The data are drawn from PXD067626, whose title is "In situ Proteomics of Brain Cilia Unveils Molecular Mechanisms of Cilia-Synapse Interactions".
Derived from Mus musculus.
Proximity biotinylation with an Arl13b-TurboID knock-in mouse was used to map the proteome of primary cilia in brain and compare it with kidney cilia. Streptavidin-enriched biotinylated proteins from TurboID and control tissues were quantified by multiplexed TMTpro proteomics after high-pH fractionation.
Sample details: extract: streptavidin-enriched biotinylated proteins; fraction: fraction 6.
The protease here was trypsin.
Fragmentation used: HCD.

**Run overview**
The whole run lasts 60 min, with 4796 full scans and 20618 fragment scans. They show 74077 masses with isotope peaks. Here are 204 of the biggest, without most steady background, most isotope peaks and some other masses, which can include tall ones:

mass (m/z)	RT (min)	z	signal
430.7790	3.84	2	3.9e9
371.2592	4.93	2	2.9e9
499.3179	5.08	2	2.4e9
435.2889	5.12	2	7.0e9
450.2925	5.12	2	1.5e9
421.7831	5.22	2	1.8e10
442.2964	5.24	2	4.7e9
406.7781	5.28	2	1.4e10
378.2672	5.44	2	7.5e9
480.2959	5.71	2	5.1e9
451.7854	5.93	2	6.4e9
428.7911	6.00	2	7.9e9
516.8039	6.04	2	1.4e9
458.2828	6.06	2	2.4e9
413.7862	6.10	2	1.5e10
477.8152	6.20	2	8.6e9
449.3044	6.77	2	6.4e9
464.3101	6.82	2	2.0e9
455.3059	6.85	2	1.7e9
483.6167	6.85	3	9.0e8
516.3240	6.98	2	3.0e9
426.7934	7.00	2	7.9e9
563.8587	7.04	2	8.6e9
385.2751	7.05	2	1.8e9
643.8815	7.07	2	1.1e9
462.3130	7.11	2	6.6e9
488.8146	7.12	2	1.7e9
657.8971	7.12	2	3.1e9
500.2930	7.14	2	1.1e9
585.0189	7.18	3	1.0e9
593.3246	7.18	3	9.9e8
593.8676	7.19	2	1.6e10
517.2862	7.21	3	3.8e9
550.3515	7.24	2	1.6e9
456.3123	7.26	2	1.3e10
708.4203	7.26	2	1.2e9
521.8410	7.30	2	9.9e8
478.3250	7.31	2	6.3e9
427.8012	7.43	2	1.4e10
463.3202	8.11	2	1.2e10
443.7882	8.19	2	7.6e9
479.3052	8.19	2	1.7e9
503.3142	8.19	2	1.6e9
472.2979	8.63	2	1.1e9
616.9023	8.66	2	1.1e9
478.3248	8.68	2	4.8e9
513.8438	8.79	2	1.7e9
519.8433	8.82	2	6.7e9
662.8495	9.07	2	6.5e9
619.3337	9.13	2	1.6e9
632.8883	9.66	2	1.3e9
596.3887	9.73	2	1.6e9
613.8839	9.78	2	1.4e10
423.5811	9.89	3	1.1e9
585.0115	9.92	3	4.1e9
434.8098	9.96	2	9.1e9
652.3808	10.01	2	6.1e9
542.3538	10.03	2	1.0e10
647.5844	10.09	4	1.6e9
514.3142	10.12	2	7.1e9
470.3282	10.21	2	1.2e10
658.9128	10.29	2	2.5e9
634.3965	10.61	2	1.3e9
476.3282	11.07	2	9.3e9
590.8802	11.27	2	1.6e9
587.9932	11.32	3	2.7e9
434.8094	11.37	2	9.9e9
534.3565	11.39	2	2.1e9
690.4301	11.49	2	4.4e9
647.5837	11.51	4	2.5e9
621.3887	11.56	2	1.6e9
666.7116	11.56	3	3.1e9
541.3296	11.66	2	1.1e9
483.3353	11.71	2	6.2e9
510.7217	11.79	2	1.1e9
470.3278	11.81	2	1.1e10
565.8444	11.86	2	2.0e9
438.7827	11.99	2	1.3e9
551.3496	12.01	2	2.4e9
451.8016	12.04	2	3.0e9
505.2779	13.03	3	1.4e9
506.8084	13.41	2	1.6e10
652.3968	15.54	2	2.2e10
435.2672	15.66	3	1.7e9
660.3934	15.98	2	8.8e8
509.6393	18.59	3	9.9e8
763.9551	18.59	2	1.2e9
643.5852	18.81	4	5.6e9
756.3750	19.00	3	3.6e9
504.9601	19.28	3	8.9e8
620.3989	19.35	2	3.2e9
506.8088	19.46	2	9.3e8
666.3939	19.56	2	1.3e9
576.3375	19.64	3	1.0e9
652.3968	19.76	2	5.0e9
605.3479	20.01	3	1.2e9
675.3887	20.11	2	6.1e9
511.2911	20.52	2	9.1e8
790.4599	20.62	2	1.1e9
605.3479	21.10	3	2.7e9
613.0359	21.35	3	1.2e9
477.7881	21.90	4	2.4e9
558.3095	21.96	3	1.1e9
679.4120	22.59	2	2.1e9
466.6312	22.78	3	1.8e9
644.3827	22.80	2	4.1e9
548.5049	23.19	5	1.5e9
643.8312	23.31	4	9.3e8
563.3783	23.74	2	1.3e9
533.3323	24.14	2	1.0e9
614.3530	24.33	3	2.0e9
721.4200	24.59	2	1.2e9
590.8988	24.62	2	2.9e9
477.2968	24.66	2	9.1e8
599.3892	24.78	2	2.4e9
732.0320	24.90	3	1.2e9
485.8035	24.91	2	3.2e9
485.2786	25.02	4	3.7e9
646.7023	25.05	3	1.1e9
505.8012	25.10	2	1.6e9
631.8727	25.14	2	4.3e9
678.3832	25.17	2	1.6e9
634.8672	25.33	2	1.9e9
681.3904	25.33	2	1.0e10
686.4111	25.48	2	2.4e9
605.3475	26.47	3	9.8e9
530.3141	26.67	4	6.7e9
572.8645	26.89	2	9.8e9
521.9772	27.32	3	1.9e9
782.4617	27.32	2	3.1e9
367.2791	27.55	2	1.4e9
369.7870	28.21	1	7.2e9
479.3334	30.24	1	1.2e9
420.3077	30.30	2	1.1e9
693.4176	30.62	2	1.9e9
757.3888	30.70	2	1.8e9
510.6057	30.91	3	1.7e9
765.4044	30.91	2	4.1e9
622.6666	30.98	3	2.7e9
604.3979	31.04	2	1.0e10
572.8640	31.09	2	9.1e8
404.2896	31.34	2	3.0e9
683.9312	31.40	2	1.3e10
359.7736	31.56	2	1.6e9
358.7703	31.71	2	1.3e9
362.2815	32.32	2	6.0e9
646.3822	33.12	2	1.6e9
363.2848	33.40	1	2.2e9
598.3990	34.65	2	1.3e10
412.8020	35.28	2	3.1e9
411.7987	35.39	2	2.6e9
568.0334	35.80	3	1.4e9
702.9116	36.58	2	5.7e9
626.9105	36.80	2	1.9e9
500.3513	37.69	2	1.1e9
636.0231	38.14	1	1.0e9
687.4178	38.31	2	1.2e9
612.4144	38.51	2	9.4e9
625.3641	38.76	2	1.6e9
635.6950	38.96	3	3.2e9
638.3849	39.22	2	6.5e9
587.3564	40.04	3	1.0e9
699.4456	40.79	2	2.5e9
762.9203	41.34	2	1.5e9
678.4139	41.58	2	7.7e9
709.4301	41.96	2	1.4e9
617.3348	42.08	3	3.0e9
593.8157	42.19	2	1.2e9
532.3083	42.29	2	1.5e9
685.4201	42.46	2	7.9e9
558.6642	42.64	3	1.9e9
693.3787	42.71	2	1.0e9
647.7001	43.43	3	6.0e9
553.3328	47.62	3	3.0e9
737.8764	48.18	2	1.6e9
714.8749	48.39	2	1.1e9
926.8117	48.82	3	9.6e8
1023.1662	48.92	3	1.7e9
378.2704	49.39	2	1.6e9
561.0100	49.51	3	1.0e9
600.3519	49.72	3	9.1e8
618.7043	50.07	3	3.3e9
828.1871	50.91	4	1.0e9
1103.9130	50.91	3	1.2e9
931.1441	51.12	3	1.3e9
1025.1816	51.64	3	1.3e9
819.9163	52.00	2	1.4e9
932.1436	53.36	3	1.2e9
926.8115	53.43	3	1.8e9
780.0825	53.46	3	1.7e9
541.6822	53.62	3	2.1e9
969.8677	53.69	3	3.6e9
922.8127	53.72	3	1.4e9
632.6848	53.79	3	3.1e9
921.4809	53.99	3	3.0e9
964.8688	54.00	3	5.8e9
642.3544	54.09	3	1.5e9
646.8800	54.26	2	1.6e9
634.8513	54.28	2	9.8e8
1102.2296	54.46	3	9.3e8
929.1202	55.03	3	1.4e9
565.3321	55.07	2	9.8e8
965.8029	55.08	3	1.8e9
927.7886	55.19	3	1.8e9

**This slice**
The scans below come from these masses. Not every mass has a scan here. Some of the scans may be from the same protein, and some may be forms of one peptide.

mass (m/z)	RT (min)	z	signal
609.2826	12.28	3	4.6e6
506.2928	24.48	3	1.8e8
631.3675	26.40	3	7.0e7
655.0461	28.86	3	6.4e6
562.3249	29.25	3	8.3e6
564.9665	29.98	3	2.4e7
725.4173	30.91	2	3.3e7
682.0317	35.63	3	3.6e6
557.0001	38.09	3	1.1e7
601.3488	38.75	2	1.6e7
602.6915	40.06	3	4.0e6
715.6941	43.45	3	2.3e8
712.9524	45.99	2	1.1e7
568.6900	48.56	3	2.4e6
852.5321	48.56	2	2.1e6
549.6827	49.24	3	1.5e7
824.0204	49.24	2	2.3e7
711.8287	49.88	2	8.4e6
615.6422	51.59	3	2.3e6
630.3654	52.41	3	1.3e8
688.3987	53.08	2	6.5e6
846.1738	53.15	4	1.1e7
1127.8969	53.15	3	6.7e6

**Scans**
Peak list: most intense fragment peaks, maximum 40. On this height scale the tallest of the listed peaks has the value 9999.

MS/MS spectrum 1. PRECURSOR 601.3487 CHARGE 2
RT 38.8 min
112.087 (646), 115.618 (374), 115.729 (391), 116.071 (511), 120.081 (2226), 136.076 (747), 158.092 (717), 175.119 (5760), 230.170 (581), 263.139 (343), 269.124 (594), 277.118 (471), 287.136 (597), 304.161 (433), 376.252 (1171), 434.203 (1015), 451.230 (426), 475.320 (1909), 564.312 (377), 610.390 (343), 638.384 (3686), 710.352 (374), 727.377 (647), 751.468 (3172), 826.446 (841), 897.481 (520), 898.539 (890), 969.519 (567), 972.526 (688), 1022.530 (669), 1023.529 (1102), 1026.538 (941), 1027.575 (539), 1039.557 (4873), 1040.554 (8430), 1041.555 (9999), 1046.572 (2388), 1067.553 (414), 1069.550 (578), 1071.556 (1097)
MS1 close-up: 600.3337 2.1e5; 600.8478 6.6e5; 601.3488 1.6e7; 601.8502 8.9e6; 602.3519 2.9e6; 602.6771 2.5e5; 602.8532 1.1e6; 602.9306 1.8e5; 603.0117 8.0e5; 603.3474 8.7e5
Top candidate: (+304.21)-AVYLFER (99%)
Source protein: Methylcrotonoyl-CoA carboxylase subunit alpha, mitochondrial (Mccc1, Q99MR8)
Peak labels: R-NH3 immonium (112.087) | F immonium (120.081) | Y immonium (136.076) | y1-NH3 (158.092) | y1 (175.119) | int. VY (263.139) | int. FE (277.118) | y2-NH3 (287.136) | y2 (304.161) | b1 (376.252) | y3-NH3 (434.203) | y3 (451.230) | b2 (475.320) | y4 (564.312) | a3 (610.390) | b3 (638.384) | y5-NH3 (710.352) | y5 (727.377) | b4 (751.468) | y6 (826.446) | b5 (898.539) | b6 (1027.575)

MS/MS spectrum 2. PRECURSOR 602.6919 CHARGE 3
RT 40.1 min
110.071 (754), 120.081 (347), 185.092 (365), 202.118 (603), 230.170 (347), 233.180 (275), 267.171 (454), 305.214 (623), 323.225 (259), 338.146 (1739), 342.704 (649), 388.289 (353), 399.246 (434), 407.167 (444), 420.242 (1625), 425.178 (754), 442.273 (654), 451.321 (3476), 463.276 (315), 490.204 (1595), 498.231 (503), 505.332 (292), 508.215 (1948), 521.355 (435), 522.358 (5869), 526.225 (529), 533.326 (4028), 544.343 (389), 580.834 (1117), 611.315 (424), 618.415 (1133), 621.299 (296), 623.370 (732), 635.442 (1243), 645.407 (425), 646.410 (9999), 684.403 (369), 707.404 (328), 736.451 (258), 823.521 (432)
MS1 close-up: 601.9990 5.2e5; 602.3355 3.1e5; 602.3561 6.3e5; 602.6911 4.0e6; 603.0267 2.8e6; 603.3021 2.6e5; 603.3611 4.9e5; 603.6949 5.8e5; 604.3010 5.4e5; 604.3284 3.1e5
Top candidate: (+304.21)-DLLP(+15.99)SHSTIAK(+304.21) (55%); else (+304.21)-DLLPSH(+15.99)STIAK(+304.21) (15%)
Source protein: Methylcrotonoyl-CoA carboxylase subunit alpha, mitochondrial (Mccc1, Q99MR8), if the peptide is right
Peak labels for the first candidate: H immonium (110.071) | intact tag (305.214) | int. P(+15.99)SH (338.146) | b1 (420.242) | int. P(+15.99)SHS (425.178) | y1 (451.321) | a2 (505.332) | y2 (522.358) | int. P(+15.99)SHST (526.225) | b2 (533.326) | y8(2+) (580.834) | a3 (618.415) | y3 (635.442) | b3 (646.410) | y5 (823.521)

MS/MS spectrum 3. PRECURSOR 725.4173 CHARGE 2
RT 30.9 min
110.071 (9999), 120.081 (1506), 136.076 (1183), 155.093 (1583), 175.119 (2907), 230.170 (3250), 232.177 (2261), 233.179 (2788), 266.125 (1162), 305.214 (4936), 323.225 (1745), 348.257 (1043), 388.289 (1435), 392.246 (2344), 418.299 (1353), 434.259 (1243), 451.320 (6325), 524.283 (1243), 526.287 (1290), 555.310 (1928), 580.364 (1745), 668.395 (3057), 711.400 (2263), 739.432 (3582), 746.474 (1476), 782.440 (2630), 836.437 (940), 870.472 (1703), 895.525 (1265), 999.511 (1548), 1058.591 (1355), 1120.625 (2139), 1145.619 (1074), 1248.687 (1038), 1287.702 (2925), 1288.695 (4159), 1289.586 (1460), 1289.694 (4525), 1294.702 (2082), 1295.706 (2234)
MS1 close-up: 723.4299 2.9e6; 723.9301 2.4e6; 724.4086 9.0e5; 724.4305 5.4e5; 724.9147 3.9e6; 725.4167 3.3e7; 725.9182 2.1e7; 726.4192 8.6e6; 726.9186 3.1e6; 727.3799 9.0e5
Top candidate: (+304.21)-SYLAMEK(+304.21) (99%)
Source protein: Methylcrotonoyl-CoA carboxylase subunit alpha, mitochondrial (Mccc1, Q99MR8)
Peak labels: Y immonium (136.076) | intact tag (305.214) | b1 (392.246) | y1 (451.320) | b2 (555.310) | y2 (580.364) | b3 (668.395) | y3 (711.400) | b4 (739.432) | y4 (782.440) | b5 (870.472) | y5 (895.525) | b6 (999.511) | y6 (1058.591)

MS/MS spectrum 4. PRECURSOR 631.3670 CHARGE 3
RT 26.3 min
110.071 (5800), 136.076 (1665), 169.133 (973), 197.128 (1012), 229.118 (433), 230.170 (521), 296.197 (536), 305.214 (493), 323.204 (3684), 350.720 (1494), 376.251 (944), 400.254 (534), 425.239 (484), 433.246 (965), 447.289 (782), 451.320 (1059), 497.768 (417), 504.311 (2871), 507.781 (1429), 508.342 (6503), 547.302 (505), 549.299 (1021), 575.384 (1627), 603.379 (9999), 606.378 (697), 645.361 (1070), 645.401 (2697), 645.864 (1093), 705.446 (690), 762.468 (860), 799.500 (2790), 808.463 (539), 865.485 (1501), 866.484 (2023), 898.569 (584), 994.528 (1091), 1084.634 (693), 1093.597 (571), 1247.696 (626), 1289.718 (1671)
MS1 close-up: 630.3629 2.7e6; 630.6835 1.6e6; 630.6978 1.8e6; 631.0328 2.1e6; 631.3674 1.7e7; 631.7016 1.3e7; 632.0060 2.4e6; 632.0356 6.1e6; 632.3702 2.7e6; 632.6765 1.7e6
Top candidate: (+304.21)-AAGVPVVEGYHGK(+304.21) (99%)
Source protein: Methylcrotonoyl-CoA carboxylase subunit alpha, mitochondrial (Mccc1, Q99MR8)
Peak labels: H immonium (110.071) | Y immonium (136.076) | int. VP-CO (169.133) | int. VP (197.128) | int. VE (229.118) | int. VPV (296.197) | intact tag (305.214) | y3(2+) (323.204) | b1 (376.251) | int. PVVE (425.239) | y5(2+) (433.246) | b2 (447.289) | y1 (451.320) | y6(2+) (497.768) | b3 (504.311) | y2 (508.342) | y7(2+) (547.302) | a4 (575.384) | b4 (603.379) | y9(2+) (645.361) | y3 (645.401) | y9(2+) isotope (645.864) | b6 (799.500) | y4 (808.463) | y5 (865.485) | b7 (898.569) | y6 (994.528) | b9 (1084.634) | y7 (1093.597) | b10 (1247.696) | y9 (1289.718)

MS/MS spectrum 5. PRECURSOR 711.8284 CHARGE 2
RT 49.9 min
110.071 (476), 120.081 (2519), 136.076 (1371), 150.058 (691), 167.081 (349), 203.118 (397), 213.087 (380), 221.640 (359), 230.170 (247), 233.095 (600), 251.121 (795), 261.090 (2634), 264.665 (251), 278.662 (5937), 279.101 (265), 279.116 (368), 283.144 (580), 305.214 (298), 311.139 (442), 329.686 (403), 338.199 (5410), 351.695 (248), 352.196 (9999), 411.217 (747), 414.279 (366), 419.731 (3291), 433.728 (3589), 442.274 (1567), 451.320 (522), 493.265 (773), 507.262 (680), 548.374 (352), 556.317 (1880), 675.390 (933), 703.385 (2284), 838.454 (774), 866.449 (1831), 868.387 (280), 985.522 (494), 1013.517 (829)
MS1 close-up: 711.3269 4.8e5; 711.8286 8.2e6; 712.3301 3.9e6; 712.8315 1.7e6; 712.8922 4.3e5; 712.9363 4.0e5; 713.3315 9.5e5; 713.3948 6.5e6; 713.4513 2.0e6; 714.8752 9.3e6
Top candidate: (+304.21)-HNFYFMEM (99%)
Source protein: Methylcrotonoyl-CoA carboxylase subunit alpha, mitochondrial (Mccc1, Q99MR8)
Peak labels: H immonium (110.071) | F immonium (120.081) | Y immonium (136.076) | y1 (150.058) | y2-H2O (261.090) | y2 (279.101) | intact tag (305.214) | a1 (414.279) | b4(2+) (433.728) | b1 (442.274) | b5(2+) (507.262) | b2 (556.317) | a3 (675.390) | b3 (703.385) | a4 (838.454) | b4 (866.449) | a5 (985.522) | b5 (1013.517)

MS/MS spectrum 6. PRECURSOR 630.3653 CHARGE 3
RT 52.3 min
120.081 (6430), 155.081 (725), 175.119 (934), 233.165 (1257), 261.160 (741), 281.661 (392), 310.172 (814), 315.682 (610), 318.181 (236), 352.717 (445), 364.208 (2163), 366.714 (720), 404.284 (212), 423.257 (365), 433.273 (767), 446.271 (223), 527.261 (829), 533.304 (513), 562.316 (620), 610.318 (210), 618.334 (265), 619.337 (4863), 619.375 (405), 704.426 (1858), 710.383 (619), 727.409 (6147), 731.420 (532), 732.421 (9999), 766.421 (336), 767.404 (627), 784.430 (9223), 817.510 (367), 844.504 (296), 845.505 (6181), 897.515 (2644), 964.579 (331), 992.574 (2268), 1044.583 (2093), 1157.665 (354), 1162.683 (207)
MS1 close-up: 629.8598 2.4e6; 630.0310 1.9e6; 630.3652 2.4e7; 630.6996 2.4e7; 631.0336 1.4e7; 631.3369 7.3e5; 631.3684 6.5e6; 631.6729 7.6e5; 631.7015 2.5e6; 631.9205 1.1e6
Top candidate: (+304.21)-QEGIIFIGPPSSAIR (99%)
Source protein: Methylcrotonoyl-CoA carboxylase subunit alpha, mitochondrial (Mccc1, Q99MR8)
Peak labels: F immonium (120.081) | int. GP (155.081) | y1 (175.119) | int. IF-CO (233.165) | int. IF (261.160) | y6(2+) (315.682) | int. FIG (318.181) | y7(2+) (364.208) | b1 (433.273) | y4 (446.271) | y5 (533.304) | b2 (562.316) | b3 (619.337) | a4 (704.426) | y7-NH3 (710.383) | y7 (727.409) | b4 (732.421) | y8-H2O (766.421) | y8-NH3 (767.404) | y8 (784.430) | a5 (817.510) | b5 (845.505) | y9 (897.515) | a6 (964.579) | b6 (992.574) | y10 (1044.583) | y11 (1157.665) | b8 (1162.683)

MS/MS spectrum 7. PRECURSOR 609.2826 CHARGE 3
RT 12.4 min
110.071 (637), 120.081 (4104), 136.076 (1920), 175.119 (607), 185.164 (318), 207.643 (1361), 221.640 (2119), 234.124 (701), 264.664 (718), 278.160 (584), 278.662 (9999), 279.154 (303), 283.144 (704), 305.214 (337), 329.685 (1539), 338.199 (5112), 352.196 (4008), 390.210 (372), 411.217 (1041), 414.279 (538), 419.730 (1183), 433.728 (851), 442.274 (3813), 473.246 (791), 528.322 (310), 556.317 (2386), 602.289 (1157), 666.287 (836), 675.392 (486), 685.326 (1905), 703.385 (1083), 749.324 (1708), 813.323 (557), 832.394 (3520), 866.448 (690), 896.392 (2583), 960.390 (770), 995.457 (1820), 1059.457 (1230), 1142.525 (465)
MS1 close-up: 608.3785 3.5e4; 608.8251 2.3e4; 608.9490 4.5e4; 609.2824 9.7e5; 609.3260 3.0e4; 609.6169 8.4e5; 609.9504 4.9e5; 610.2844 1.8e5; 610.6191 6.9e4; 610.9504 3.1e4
Compared with scan 5, the neutral mass is about 403.18 Da heavier. Recurring here: that scan's b1, b2, b3, b4 and b4(2+).
Top candidate: (+304.21)-HNFYFM(+15.99)EM(+15.99)NTR (99%)
Source protein: Methylcrotonoyl-CoA carboxylase subunit alpha, mitochondrial (Mccc1, Q99MR8)
Peak labels: H immonium (110.071) | F immonium (120.081) | Y immonium (136.076) | y1 (175.119) | b1(2+) (221.640) | b2(2+) (278.662) | intact tag (305.214) | b3(2+) (352.196) | y3 (390.210) | a1 (414.279) | b4(2+) (433.728) | b1 (442.274) | y4-CH4SO (473.246) | a2 (528.322) | b2 (556.317) | y5-CH4SO (602.289) | y5 (666.287) | a3 (675.392) | b3 (703.385) | y6-CH4SO (749.324) | y6 (813.323) | b4 (866.448) | y7-CH4SO (896.392) | y7 (960.390) | y8-CH4SO (1059.457)

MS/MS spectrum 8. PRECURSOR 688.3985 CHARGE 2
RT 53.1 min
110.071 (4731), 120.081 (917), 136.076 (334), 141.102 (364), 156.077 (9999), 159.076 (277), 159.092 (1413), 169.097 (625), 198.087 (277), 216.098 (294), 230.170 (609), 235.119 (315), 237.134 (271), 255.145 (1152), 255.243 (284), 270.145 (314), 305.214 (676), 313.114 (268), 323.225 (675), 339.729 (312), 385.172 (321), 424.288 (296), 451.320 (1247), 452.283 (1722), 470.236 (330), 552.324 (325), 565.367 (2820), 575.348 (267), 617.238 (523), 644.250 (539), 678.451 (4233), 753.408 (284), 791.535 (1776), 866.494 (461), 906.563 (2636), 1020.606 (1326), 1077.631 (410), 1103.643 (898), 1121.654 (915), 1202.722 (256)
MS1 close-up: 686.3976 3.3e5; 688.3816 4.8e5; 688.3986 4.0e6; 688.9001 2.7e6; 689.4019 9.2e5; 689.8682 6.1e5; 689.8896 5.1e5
Top candidate: (+304.21)-FILLDNTVH (99%)
Source protein: Methylcrotonoyl-CoA carboxylase subunit alpha, mitochondrial (Mccc1, Q99MR8)
Peak labels: H immonium (110.071) | F immonium (120.081) | y1 (156.077) | int. NT-H2O (198.087) | int. NT (216.098) | y2-H2O (237.134) | y2 (255.145) | intact tag (305.214) | a1 (424.288) | b1 (452.283) | y4 (470.236) | b2 (565.367) | b3 (678.451) | b4 (791.535) | b5 (906.563) | b6 (1020.606) | b7-H2O (1103.643) | b7 (1121.654) | b8-H2O (1202.722)

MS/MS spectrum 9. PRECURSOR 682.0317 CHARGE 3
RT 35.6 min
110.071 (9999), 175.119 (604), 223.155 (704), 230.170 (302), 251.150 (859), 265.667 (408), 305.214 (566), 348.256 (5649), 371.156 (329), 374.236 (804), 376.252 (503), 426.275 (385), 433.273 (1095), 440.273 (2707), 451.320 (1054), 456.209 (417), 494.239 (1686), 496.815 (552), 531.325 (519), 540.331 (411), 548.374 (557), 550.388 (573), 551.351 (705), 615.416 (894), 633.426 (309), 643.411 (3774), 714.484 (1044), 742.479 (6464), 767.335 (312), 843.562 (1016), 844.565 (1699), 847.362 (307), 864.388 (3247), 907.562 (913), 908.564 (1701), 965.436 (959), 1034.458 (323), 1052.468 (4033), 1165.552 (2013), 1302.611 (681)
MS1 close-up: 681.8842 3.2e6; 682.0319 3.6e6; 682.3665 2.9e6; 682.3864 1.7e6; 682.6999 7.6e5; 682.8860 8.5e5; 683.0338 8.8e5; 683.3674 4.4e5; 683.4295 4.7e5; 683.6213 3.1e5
Top candidate: (+304.21)-AGPLVHLSTPSADMSTR (99%)
Source protein: Methylcrotonoyl-CoA carboxylase subunit alpha, mitochondrial (Mccc1, Q99MR8)
Peak labels: H immonium (110.071) | y1 (175.119) | int. HL-CO (223.155) | int. HL (251.150) | intact tag (305.214) | a1 (348.256) | int. PSAD (371.156) | b1 (376.252) | b2 (433.273) | b6(2+) (440.273) | y4 (494.239) | b7(2+) (496.815) | b8-H2O(2+) (531.325) | b8(2+) (540.331) | a4 (615.416) | b4 (643.411) | a5 (714.484) | b5 (742.479) | y7 (767.335) | y8-NH3 (847.362) | y8 (864.388) | y9 (965.436) | y10-H2O (1034.458) | y10 (1052.468) | y11 (1165.552) | y12 (1302.611)

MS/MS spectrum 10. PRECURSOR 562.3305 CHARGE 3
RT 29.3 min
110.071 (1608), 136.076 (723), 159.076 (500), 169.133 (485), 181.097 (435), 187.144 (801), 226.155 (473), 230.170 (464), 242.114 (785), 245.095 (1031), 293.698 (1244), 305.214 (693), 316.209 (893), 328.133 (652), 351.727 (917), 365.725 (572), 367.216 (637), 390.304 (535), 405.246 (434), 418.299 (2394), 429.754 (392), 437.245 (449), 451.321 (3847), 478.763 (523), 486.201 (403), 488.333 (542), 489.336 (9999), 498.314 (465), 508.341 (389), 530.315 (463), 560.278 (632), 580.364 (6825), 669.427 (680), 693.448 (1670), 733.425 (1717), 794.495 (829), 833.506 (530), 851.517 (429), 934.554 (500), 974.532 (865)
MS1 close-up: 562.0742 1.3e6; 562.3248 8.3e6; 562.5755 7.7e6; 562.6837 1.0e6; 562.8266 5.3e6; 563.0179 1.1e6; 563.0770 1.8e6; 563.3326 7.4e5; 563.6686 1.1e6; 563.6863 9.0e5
Top candidate: (+304.21)-IAPM(+15.99)TGTIEK(+304.21) (95%)
Source protein: Methylcrotonoyl-CoA carboxylase subunit alpha, mitochondrial (Mccc1, Q99MR8)
Peak labels: int. TG (159.076) | int. PM(+15.99) (245.095) | intact tag (305.214) | a1 (390.304) | b1 (418.299) | y1 (451.321) | b2 (489.336) | y2 (580.364) | b4-CH4SO (669.427) | y3 (693.448) | b4 (733.425) | y4 (794.495) | y5-H2O (833.506) | y5 (851.517) | y6-H2O (934.554) | b7-H2O (974.532)

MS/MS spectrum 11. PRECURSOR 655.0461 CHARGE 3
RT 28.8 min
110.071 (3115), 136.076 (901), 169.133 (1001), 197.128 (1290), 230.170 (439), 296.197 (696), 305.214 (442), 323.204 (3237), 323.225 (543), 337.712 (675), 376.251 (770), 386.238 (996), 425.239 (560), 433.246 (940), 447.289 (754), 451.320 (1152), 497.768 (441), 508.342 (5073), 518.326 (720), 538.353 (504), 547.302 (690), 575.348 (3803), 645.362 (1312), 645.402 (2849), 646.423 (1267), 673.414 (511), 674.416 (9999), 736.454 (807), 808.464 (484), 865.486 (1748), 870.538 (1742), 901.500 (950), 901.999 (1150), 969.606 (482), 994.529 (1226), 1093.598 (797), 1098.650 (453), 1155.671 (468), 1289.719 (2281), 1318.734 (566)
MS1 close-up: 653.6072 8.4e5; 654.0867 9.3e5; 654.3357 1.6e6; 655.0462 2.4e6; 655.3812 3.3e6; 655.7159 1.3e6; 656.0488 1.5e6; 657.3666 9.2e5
Compared with scan 4, this peptide measures about 71.04 Da heavier. Recurring here: scan 4's y5, y5(2+), y6, y6(2+), y7, y7(2+), y9 and y9(2+). Shifted by that mass: scan 4's b3 to 575.348 (b4 here), b4 to 674.416 (b5 here), b6 to 870.538 (b7 here), b7 to 969.606 (b8 here), b9 to 1155.671 (b10 here).
Top candidate: (+304.21)-AAAGVPVVEGYHGK(+304.21) (99%)
Source protein: Methylcrotonoyl-CoA carboxylase subunit alpha, mitochondrial (Mccc1, Q99MR8)
Peak labels: H immonium (110.071) | Y immonium (136.076) | int. VP-CO (169.133) | int. VP (197.128) | int. VPV (296.197) | intact tag (305.214) | y3(2+) (323.204) | b1 (376.251) | int. PVVE (425.239) | y5(2+) (433.246) | b2 (447.289) | y1 (451.320) | y6(2+) (497.768) | y2 (508.342) | b3 (518.326) | y7(2+) (547.302) | b4 (575.348) | y9(2+) (645.362) | y3 (645.402) | a5 (646.423) | b5 (674.416) | y4 (808.464) | y5 (865.486) | b7 (870.538) | b8 (969.606) | y6 (994.529) | y7 (1093.598) | b9 (1098.650) | b10 (1155.671) | y9 (1289.719) | b11 (1318.734)

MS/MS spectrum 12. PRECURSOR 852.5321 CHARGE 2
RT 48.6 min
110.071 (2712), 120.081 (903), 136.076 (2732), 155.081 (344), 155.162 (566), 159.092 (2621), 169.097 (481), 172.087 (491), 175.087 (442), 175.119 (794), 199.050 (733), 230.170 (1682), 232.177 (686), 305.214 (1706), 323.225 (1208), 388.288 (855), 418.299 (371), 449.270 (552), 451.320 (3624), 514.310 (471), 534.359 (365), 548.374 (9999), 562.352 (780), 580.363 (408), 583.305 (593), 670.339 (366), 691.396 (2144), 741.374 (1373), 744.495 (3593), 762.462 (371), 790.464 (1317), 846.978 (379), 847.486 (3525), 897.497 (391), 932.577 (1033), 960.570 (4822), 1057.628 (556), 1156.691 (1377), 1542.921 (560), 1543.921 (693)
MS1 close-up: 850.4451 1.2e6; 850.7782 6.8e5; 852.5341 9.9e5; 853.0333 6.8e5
Top candidate: (+304.21)-GSIEVGIPVPK(+304.21) (99%)
Source protein: Methylcrotonoyl-CoA carboxylase subunit alpha, mitochondrial (Mccc1, Q99MR8)
Peak labels: intact tag (305.214) | b2 (449.270) | y1 (451.320) | a3 (534.359) | y2 (548.374) | b3 (562.352) | b4 (691.396) | y4 (744.495) | b5 (790.464) | b6 (847.486) | a7 (932.577) | b7 (960.570) | b8 (1057.628) | b9 (1156.691)

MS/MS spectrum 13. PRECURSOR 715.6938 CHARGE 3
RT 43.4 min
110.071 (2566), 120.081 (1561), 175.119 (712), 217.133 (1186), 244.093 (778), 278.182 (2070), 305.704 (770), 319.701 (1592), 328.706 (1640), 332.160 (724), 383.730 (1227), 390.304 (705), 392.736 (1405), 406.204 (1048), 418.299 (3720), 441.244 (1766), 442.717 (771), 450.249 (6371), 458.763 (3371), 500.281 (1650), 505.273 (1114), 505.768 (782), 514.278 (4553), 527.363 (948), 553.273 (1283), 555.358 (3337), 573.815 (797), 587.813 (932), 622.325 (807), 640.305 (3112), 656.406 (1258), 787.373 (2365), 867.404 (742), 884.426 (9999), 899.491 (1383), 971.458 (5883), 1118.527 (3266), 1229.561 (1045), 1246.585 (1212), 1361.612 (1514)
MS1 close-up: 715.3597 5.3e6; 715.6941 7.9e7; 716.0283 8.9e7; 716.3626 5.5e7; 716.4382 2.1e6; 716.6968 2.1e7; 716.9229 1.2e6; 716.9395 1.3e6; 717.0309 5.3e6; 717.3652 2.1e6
Top candidate: (+304.21)-LHTQDQFSPFSFSSGR (99%)
Source protein: Methylcrotonoyl-CoA carboxylase subunit alpha, mitochondrial (Mccc1, Q99MR8)
Peak labels: H immonium (110.071) | F immonium (120.081) | y1 (175.119) | int. QD (244.093) | b2(2+) (278.182) | b3-H2O(2+) (319.701) | b3(2+) (328.706) | int. FSP (332.160) | b4-H2O(2+) (383.730) | a1 (390.304) | b4(2+) (392.736) | y4 (406.204) | b1 (418.299) | b5-H2O(2+) (441.244) | y8(2+) (442.717) | b5(2+) (450.249) | b6-H2O(2+) (505.273) | b6-NH3(2+) (505.768) | b6(2+) (514.278) | a2 (527.363) | y5 (553.273) | b2 (555.358) | b7(2+) (587.813) | b8-H2O(2+) (622.325) | y6 (640.305) | b3 (656.406) | y7 (787.373) | y8-NH3 (867.404) | y8 (884.426) | b5 (899.491) | y9 (971.458) | y10 (1118.527) | y11-NH3 (1229.561) | y11 (1246.585) | y12 (1361.612)

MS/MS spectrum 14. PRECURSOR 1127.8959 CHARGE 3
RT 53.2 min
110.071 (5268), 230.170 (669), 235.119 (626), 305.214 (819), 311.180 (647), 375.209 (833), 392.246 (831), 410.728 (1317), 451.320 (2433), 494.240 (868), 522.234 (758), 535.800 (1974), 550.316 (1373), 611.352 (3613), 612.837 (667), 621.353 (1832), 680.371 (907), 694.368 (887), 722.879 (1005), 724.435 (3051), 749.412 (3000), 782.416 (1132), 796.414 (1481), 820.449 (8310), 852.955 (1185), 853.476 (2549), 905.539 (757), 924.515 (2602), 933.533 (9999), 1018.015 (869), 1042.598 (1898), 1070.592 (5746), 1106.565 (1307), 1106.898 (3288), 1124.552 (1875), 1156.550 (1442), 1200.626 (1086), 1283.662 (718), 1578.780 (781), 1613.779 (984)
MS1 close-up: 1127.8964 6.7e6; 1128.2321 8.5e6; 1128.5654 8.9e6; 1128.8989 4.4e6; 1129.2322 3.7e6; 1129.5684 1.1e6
Top candidate: (+304.21)-SSAAQAIHPGYGFLSENM(+15.99)EFAELC(+57.02)K(+304.21) (99%)
Source protein: Methylcrotonoyl-CoA carboxylase subunit alpha, mitochondrial (Mccc1, Q99MR8)
Peak labels: H immonium (110.071) | int. HP (235.119) | intact tag (305.214) | b1 (392.246) | y1 (451.320) | int. PGYGF (522.234) | b8(2+) (535.800) | b3 (550.316) | y2 (611.352) | b10(2+) (612.837) | b4 (621.353) | b11(2+) (694.368) | b12(2+) (722.879) | y3 (724.435) | b5 (749.412) | b13(2+) (796.414) | b6 (820.449) | b14(2+) (852.955) | y4 (853.476) | a7 (905.539) | y5 (924.515) | b7 (933.533) | b17(2+) (1018.015) | a8 (1042.598) | b8 (1070.592) | precursor-CH4SO(3+) (1106.565) | precursor-CH4SO(3+) isotope (1106.898) | y17-CH4SO(2+) (1124.552) | y17(2+) (1156.550) | y7 (1200.626) | y8-CH4SO (1283.662) | y11-CH4SO (1613.779)

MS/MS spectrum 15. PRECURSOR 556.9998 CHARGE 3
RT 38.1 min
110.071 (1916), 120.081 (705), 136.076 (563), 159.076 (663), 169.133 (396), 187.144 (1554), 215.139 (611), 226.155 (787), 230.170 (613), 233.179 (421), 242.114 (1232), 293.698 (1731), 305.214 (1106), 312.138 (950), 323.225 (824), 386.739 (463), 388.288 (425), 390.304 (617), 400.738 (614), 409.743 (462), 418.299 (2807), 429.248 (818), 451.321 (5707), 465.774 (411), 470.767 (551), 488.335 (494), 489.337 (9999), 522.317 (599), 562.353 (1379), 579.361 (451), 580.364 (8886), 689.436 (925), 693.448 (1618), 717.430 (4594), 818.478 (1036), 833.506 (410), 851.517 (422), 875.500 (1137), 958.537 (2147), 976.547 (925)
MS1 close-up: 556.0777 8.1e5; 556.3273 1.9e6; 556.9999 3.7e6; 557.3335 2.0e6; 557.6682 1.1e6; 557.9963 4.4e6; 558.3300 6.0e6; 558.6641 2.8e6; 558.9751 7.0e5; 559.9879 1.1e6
Compared with scan 10, the neutral mass is about 15.99 Da lighter. The peaks in common include scan 10's b1, b2, y1, y2, y3 and y5. Shifted by that mass: that scan's b4 to 717.430.
Top candidate: (+304.21)-IAPMTGTIEK(+304.21) (99%)
Source protein: Methylcrotonoyl-CoA carboxylase subunit alpha, mitochondrial (Mccc1, Q99MR8)
Peak labels: int. TG (159.076) | int. TI-CO (187.144) | int. TI (215.139) | intact tag (305.214) | a1 (390.304) | b1 (418.299) | y1 (451.321) | b2 (489.337) | y2-H2O (562.353) | y2 (580.364) | a4 (689.436) | y3 (693.448) | b4 (717.430) | b5 (818.478) | y5-H2O (833.506) | y5 (851.517) | b6 (875.500) | b7-H2O (958.537) | b7 (976.547)

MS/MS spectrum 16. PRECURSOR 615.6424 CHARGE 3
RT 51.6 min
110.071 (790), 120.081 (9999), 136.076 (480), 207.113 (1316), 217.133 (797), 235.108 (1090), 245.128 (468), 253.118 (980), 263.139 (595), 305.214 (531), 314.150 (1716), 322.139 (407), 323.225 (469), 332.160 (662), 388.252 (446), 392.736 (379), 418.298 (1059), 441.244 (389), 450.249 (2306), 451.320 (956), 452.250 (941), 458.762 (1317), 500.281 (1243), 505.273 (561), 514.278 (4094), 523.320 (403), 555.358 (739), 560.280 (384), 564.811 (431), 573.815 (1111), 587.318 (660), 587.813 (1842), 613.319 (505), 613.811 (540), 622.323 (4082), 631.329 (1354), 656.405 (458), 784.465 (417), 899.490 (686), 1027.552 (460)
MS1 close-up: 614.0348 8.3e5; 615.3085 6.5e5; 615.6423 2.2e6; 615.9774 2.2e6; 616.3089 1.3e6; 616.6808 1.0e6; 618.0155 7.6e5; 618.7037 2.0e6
Against scan 13, the neutral mass is about 300.15 Da lighter. The peaks in common include scan 13's b1, b2, b3, b4(2+), b5, b5(2+), b6(2+) and b7(2+). Shifted by that mass: that scan's y5 to 253.118 (y2 here).
Top candidate: (+304.21)-LHTQDQFSPFSFS (99%)
Source protein: Methylcrotonoyl-CoA carboxylase subunit alpha, mitochondrial (Mccc1, Q99MR8)
Peak labels: H immonium (110.071) | F immonium (120.081) | int. PF-CO (217.133) | y2-H2O (235.108) | int. PF (245.128) | y2 (253.118) | intact tag (305.214) | int. FSP-H2O (314.150) | y3-H2O (322.139) | int. FSP (332.160) | b4(2+) (392.736) | b1 (418.298) | b5-H2O(2+) (441.244) | b5(2+) (450.249) | b6-H2O(2+) (505.273) | b6(2+) (514.278) | b2 (555.358) | b7(2+) (587.813) | b8-H2O(2+) (622.323) | b8(2+) (631.329) | b3 (656.405) | b4 (784.465) | b5 (899.490) | b6 (1027.552)

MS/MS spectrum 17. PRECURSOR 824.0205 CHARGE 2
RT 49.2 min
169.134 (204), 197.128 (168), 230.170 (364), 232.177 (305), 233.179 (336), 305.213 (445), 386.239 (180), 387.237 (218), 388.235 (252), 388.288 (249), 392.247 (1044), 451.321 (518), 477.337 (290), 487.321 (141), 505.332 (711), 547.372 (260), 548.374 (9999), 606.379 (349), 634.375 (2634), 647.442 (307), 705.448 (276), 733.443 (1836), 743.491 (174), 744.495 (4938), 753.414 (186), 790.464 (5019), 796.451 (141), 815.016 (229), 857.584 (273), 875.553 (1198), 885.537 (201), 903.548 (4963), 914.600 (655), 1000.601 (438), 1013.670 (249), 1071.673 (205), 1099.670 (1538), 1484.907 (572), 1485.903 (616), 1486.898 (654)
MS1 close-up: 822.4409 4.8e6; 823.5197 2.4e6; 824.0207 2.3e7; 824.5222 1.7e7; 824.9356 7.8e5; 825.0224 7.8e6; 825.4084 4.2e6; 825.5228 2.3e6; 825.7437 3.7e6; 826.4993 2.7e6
Relative to scan 12, this peptide measures about 57.02 Da lighter. Recurring here: that scan's y1, y2 and y4. Moved by the same mass: scan 12's b2 to 392.247 (b1 here), b3 to 505.332 (b2 here), b4 to 634.375 (b3 here), b5 to 733.443 (b4 here), b6 to 790.464 (b5 here).
Top candidate: (+304.21)-SIEVGIPVPK(+304.21) (99%)
Source protein: Methylcrotonoyl-CoA carboxylase subunit alpha, mitochondrial (Mccc1, Q99MR8)
Peak labels: int. PV-CO (169.134) | int. PV (197.128) | intact tag (305.213) | b1 (392.247) | y1 (451.321) | a2 (477.337) | b2-H2O (487.321) | b2 (505.332) | y2 (548.374) | a3 (606.379) | b3 (634.375) | y3 (647.442) | a4 (705.448) | b4 (733.443) | y4 (744.495) | b5 (790.464) | precursor-H2O(2+) (815.016) | y5 (857.584) | a6 (875.553) | b6-H2O (885.537) | b6 (903.548) | y6 (914.600) | b7 (1000.601) | y7 (1013.670) | a8 (1071.673) | b8 (1099.670)

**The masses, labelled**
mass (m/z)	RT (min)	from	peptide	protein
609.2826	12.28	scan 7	(+304.21)-HNFYFM(+15.99)EM(+15.99)NTR	Mccc1
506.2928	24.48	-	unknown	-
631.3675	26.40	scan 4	(+304.21)-AAGVPVVEGYHGK(+304.21)	Mccc1
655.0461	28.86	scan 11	(+304.21)-AAAGVPVVEGYHGK(+304.21)	Mccc1
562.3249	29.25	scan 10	(+304.21)-IAPM(+15.99)TGTIEK(+304.21)	Mccc1
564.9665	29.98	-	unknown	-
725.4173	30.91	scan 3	(+304.21)-SYLAMEK(+304.21)	Mccc1
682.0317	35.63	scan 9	(+304.21)-AGPLVHLSTPSADMSTR	Mccc1
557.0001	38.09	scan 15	(+304.21)-IAPMTGTIEK(+304.21)	Mccc1
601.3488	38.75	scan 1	(+304.21)-AVYLFER	Mccc1
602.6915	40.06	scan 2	(+304.21)-DLLP(+15.99)SHSTIAK(+304.21) (uncertain)	Mccc1, if the peptide is right
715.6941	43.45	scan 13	(+304.21)-LHTQDQFSPFSFSSGR	Mccc1
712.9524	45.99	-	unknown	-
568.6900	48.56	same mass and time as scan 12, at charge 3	(+304.21)-GSIEVGIPVPK(+304.21)	Mccc1
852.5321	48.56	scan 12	(+304.21)-GSIEVGIPVPK(+304.21)	Mccc1
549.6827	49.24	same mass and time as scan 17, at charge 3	(+304.21)-SIEVGIPVPK(+304.21)	Mccc1
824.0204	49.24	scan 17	(+304.21)-SIEVGIPVPK(+304.21)	Mccc1
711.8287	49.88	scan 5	(+304.21)-HNFYFMEM	Mccc1
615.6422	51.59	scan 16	(+304.21)-LHTQDQFSPFSFS	Mccc1
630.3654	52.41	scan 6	(+304.21)-QEGIIFIGPPSSAIR	Mccc1
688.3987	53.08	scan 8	(+304.21)-FILLDNTVH	Mccc1
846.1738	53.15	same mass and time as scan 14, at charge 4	(+304.21)-SSAAQAIHPGYGFLSENM(+15.99)EFAELC(+57.02)K(+304.21)	Mccc1
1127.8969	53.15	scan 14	(+304.21)-SSAAQAIHPGYGFLSENM(+15.99)EFAELC(+57.02)K(+304.21)	Mccc1

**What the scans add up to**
- Scans 1, 3, 4, 5, 6, 7, 8, 9, 10, 11, 12, 13, 14, 15, 16 and 17: 15 peptides of Methylcrotonoyl-CoA carboxylase subunit alpha, mitochondrial (Mccc1, Q99MR8). These scans cover residues 102-108, 115-154, 167-180, 264-270, 325-335, 395-411, 524-539, 607-615, 621-631 and 646-655 of its 717 residues. Scan 2 may belong here too.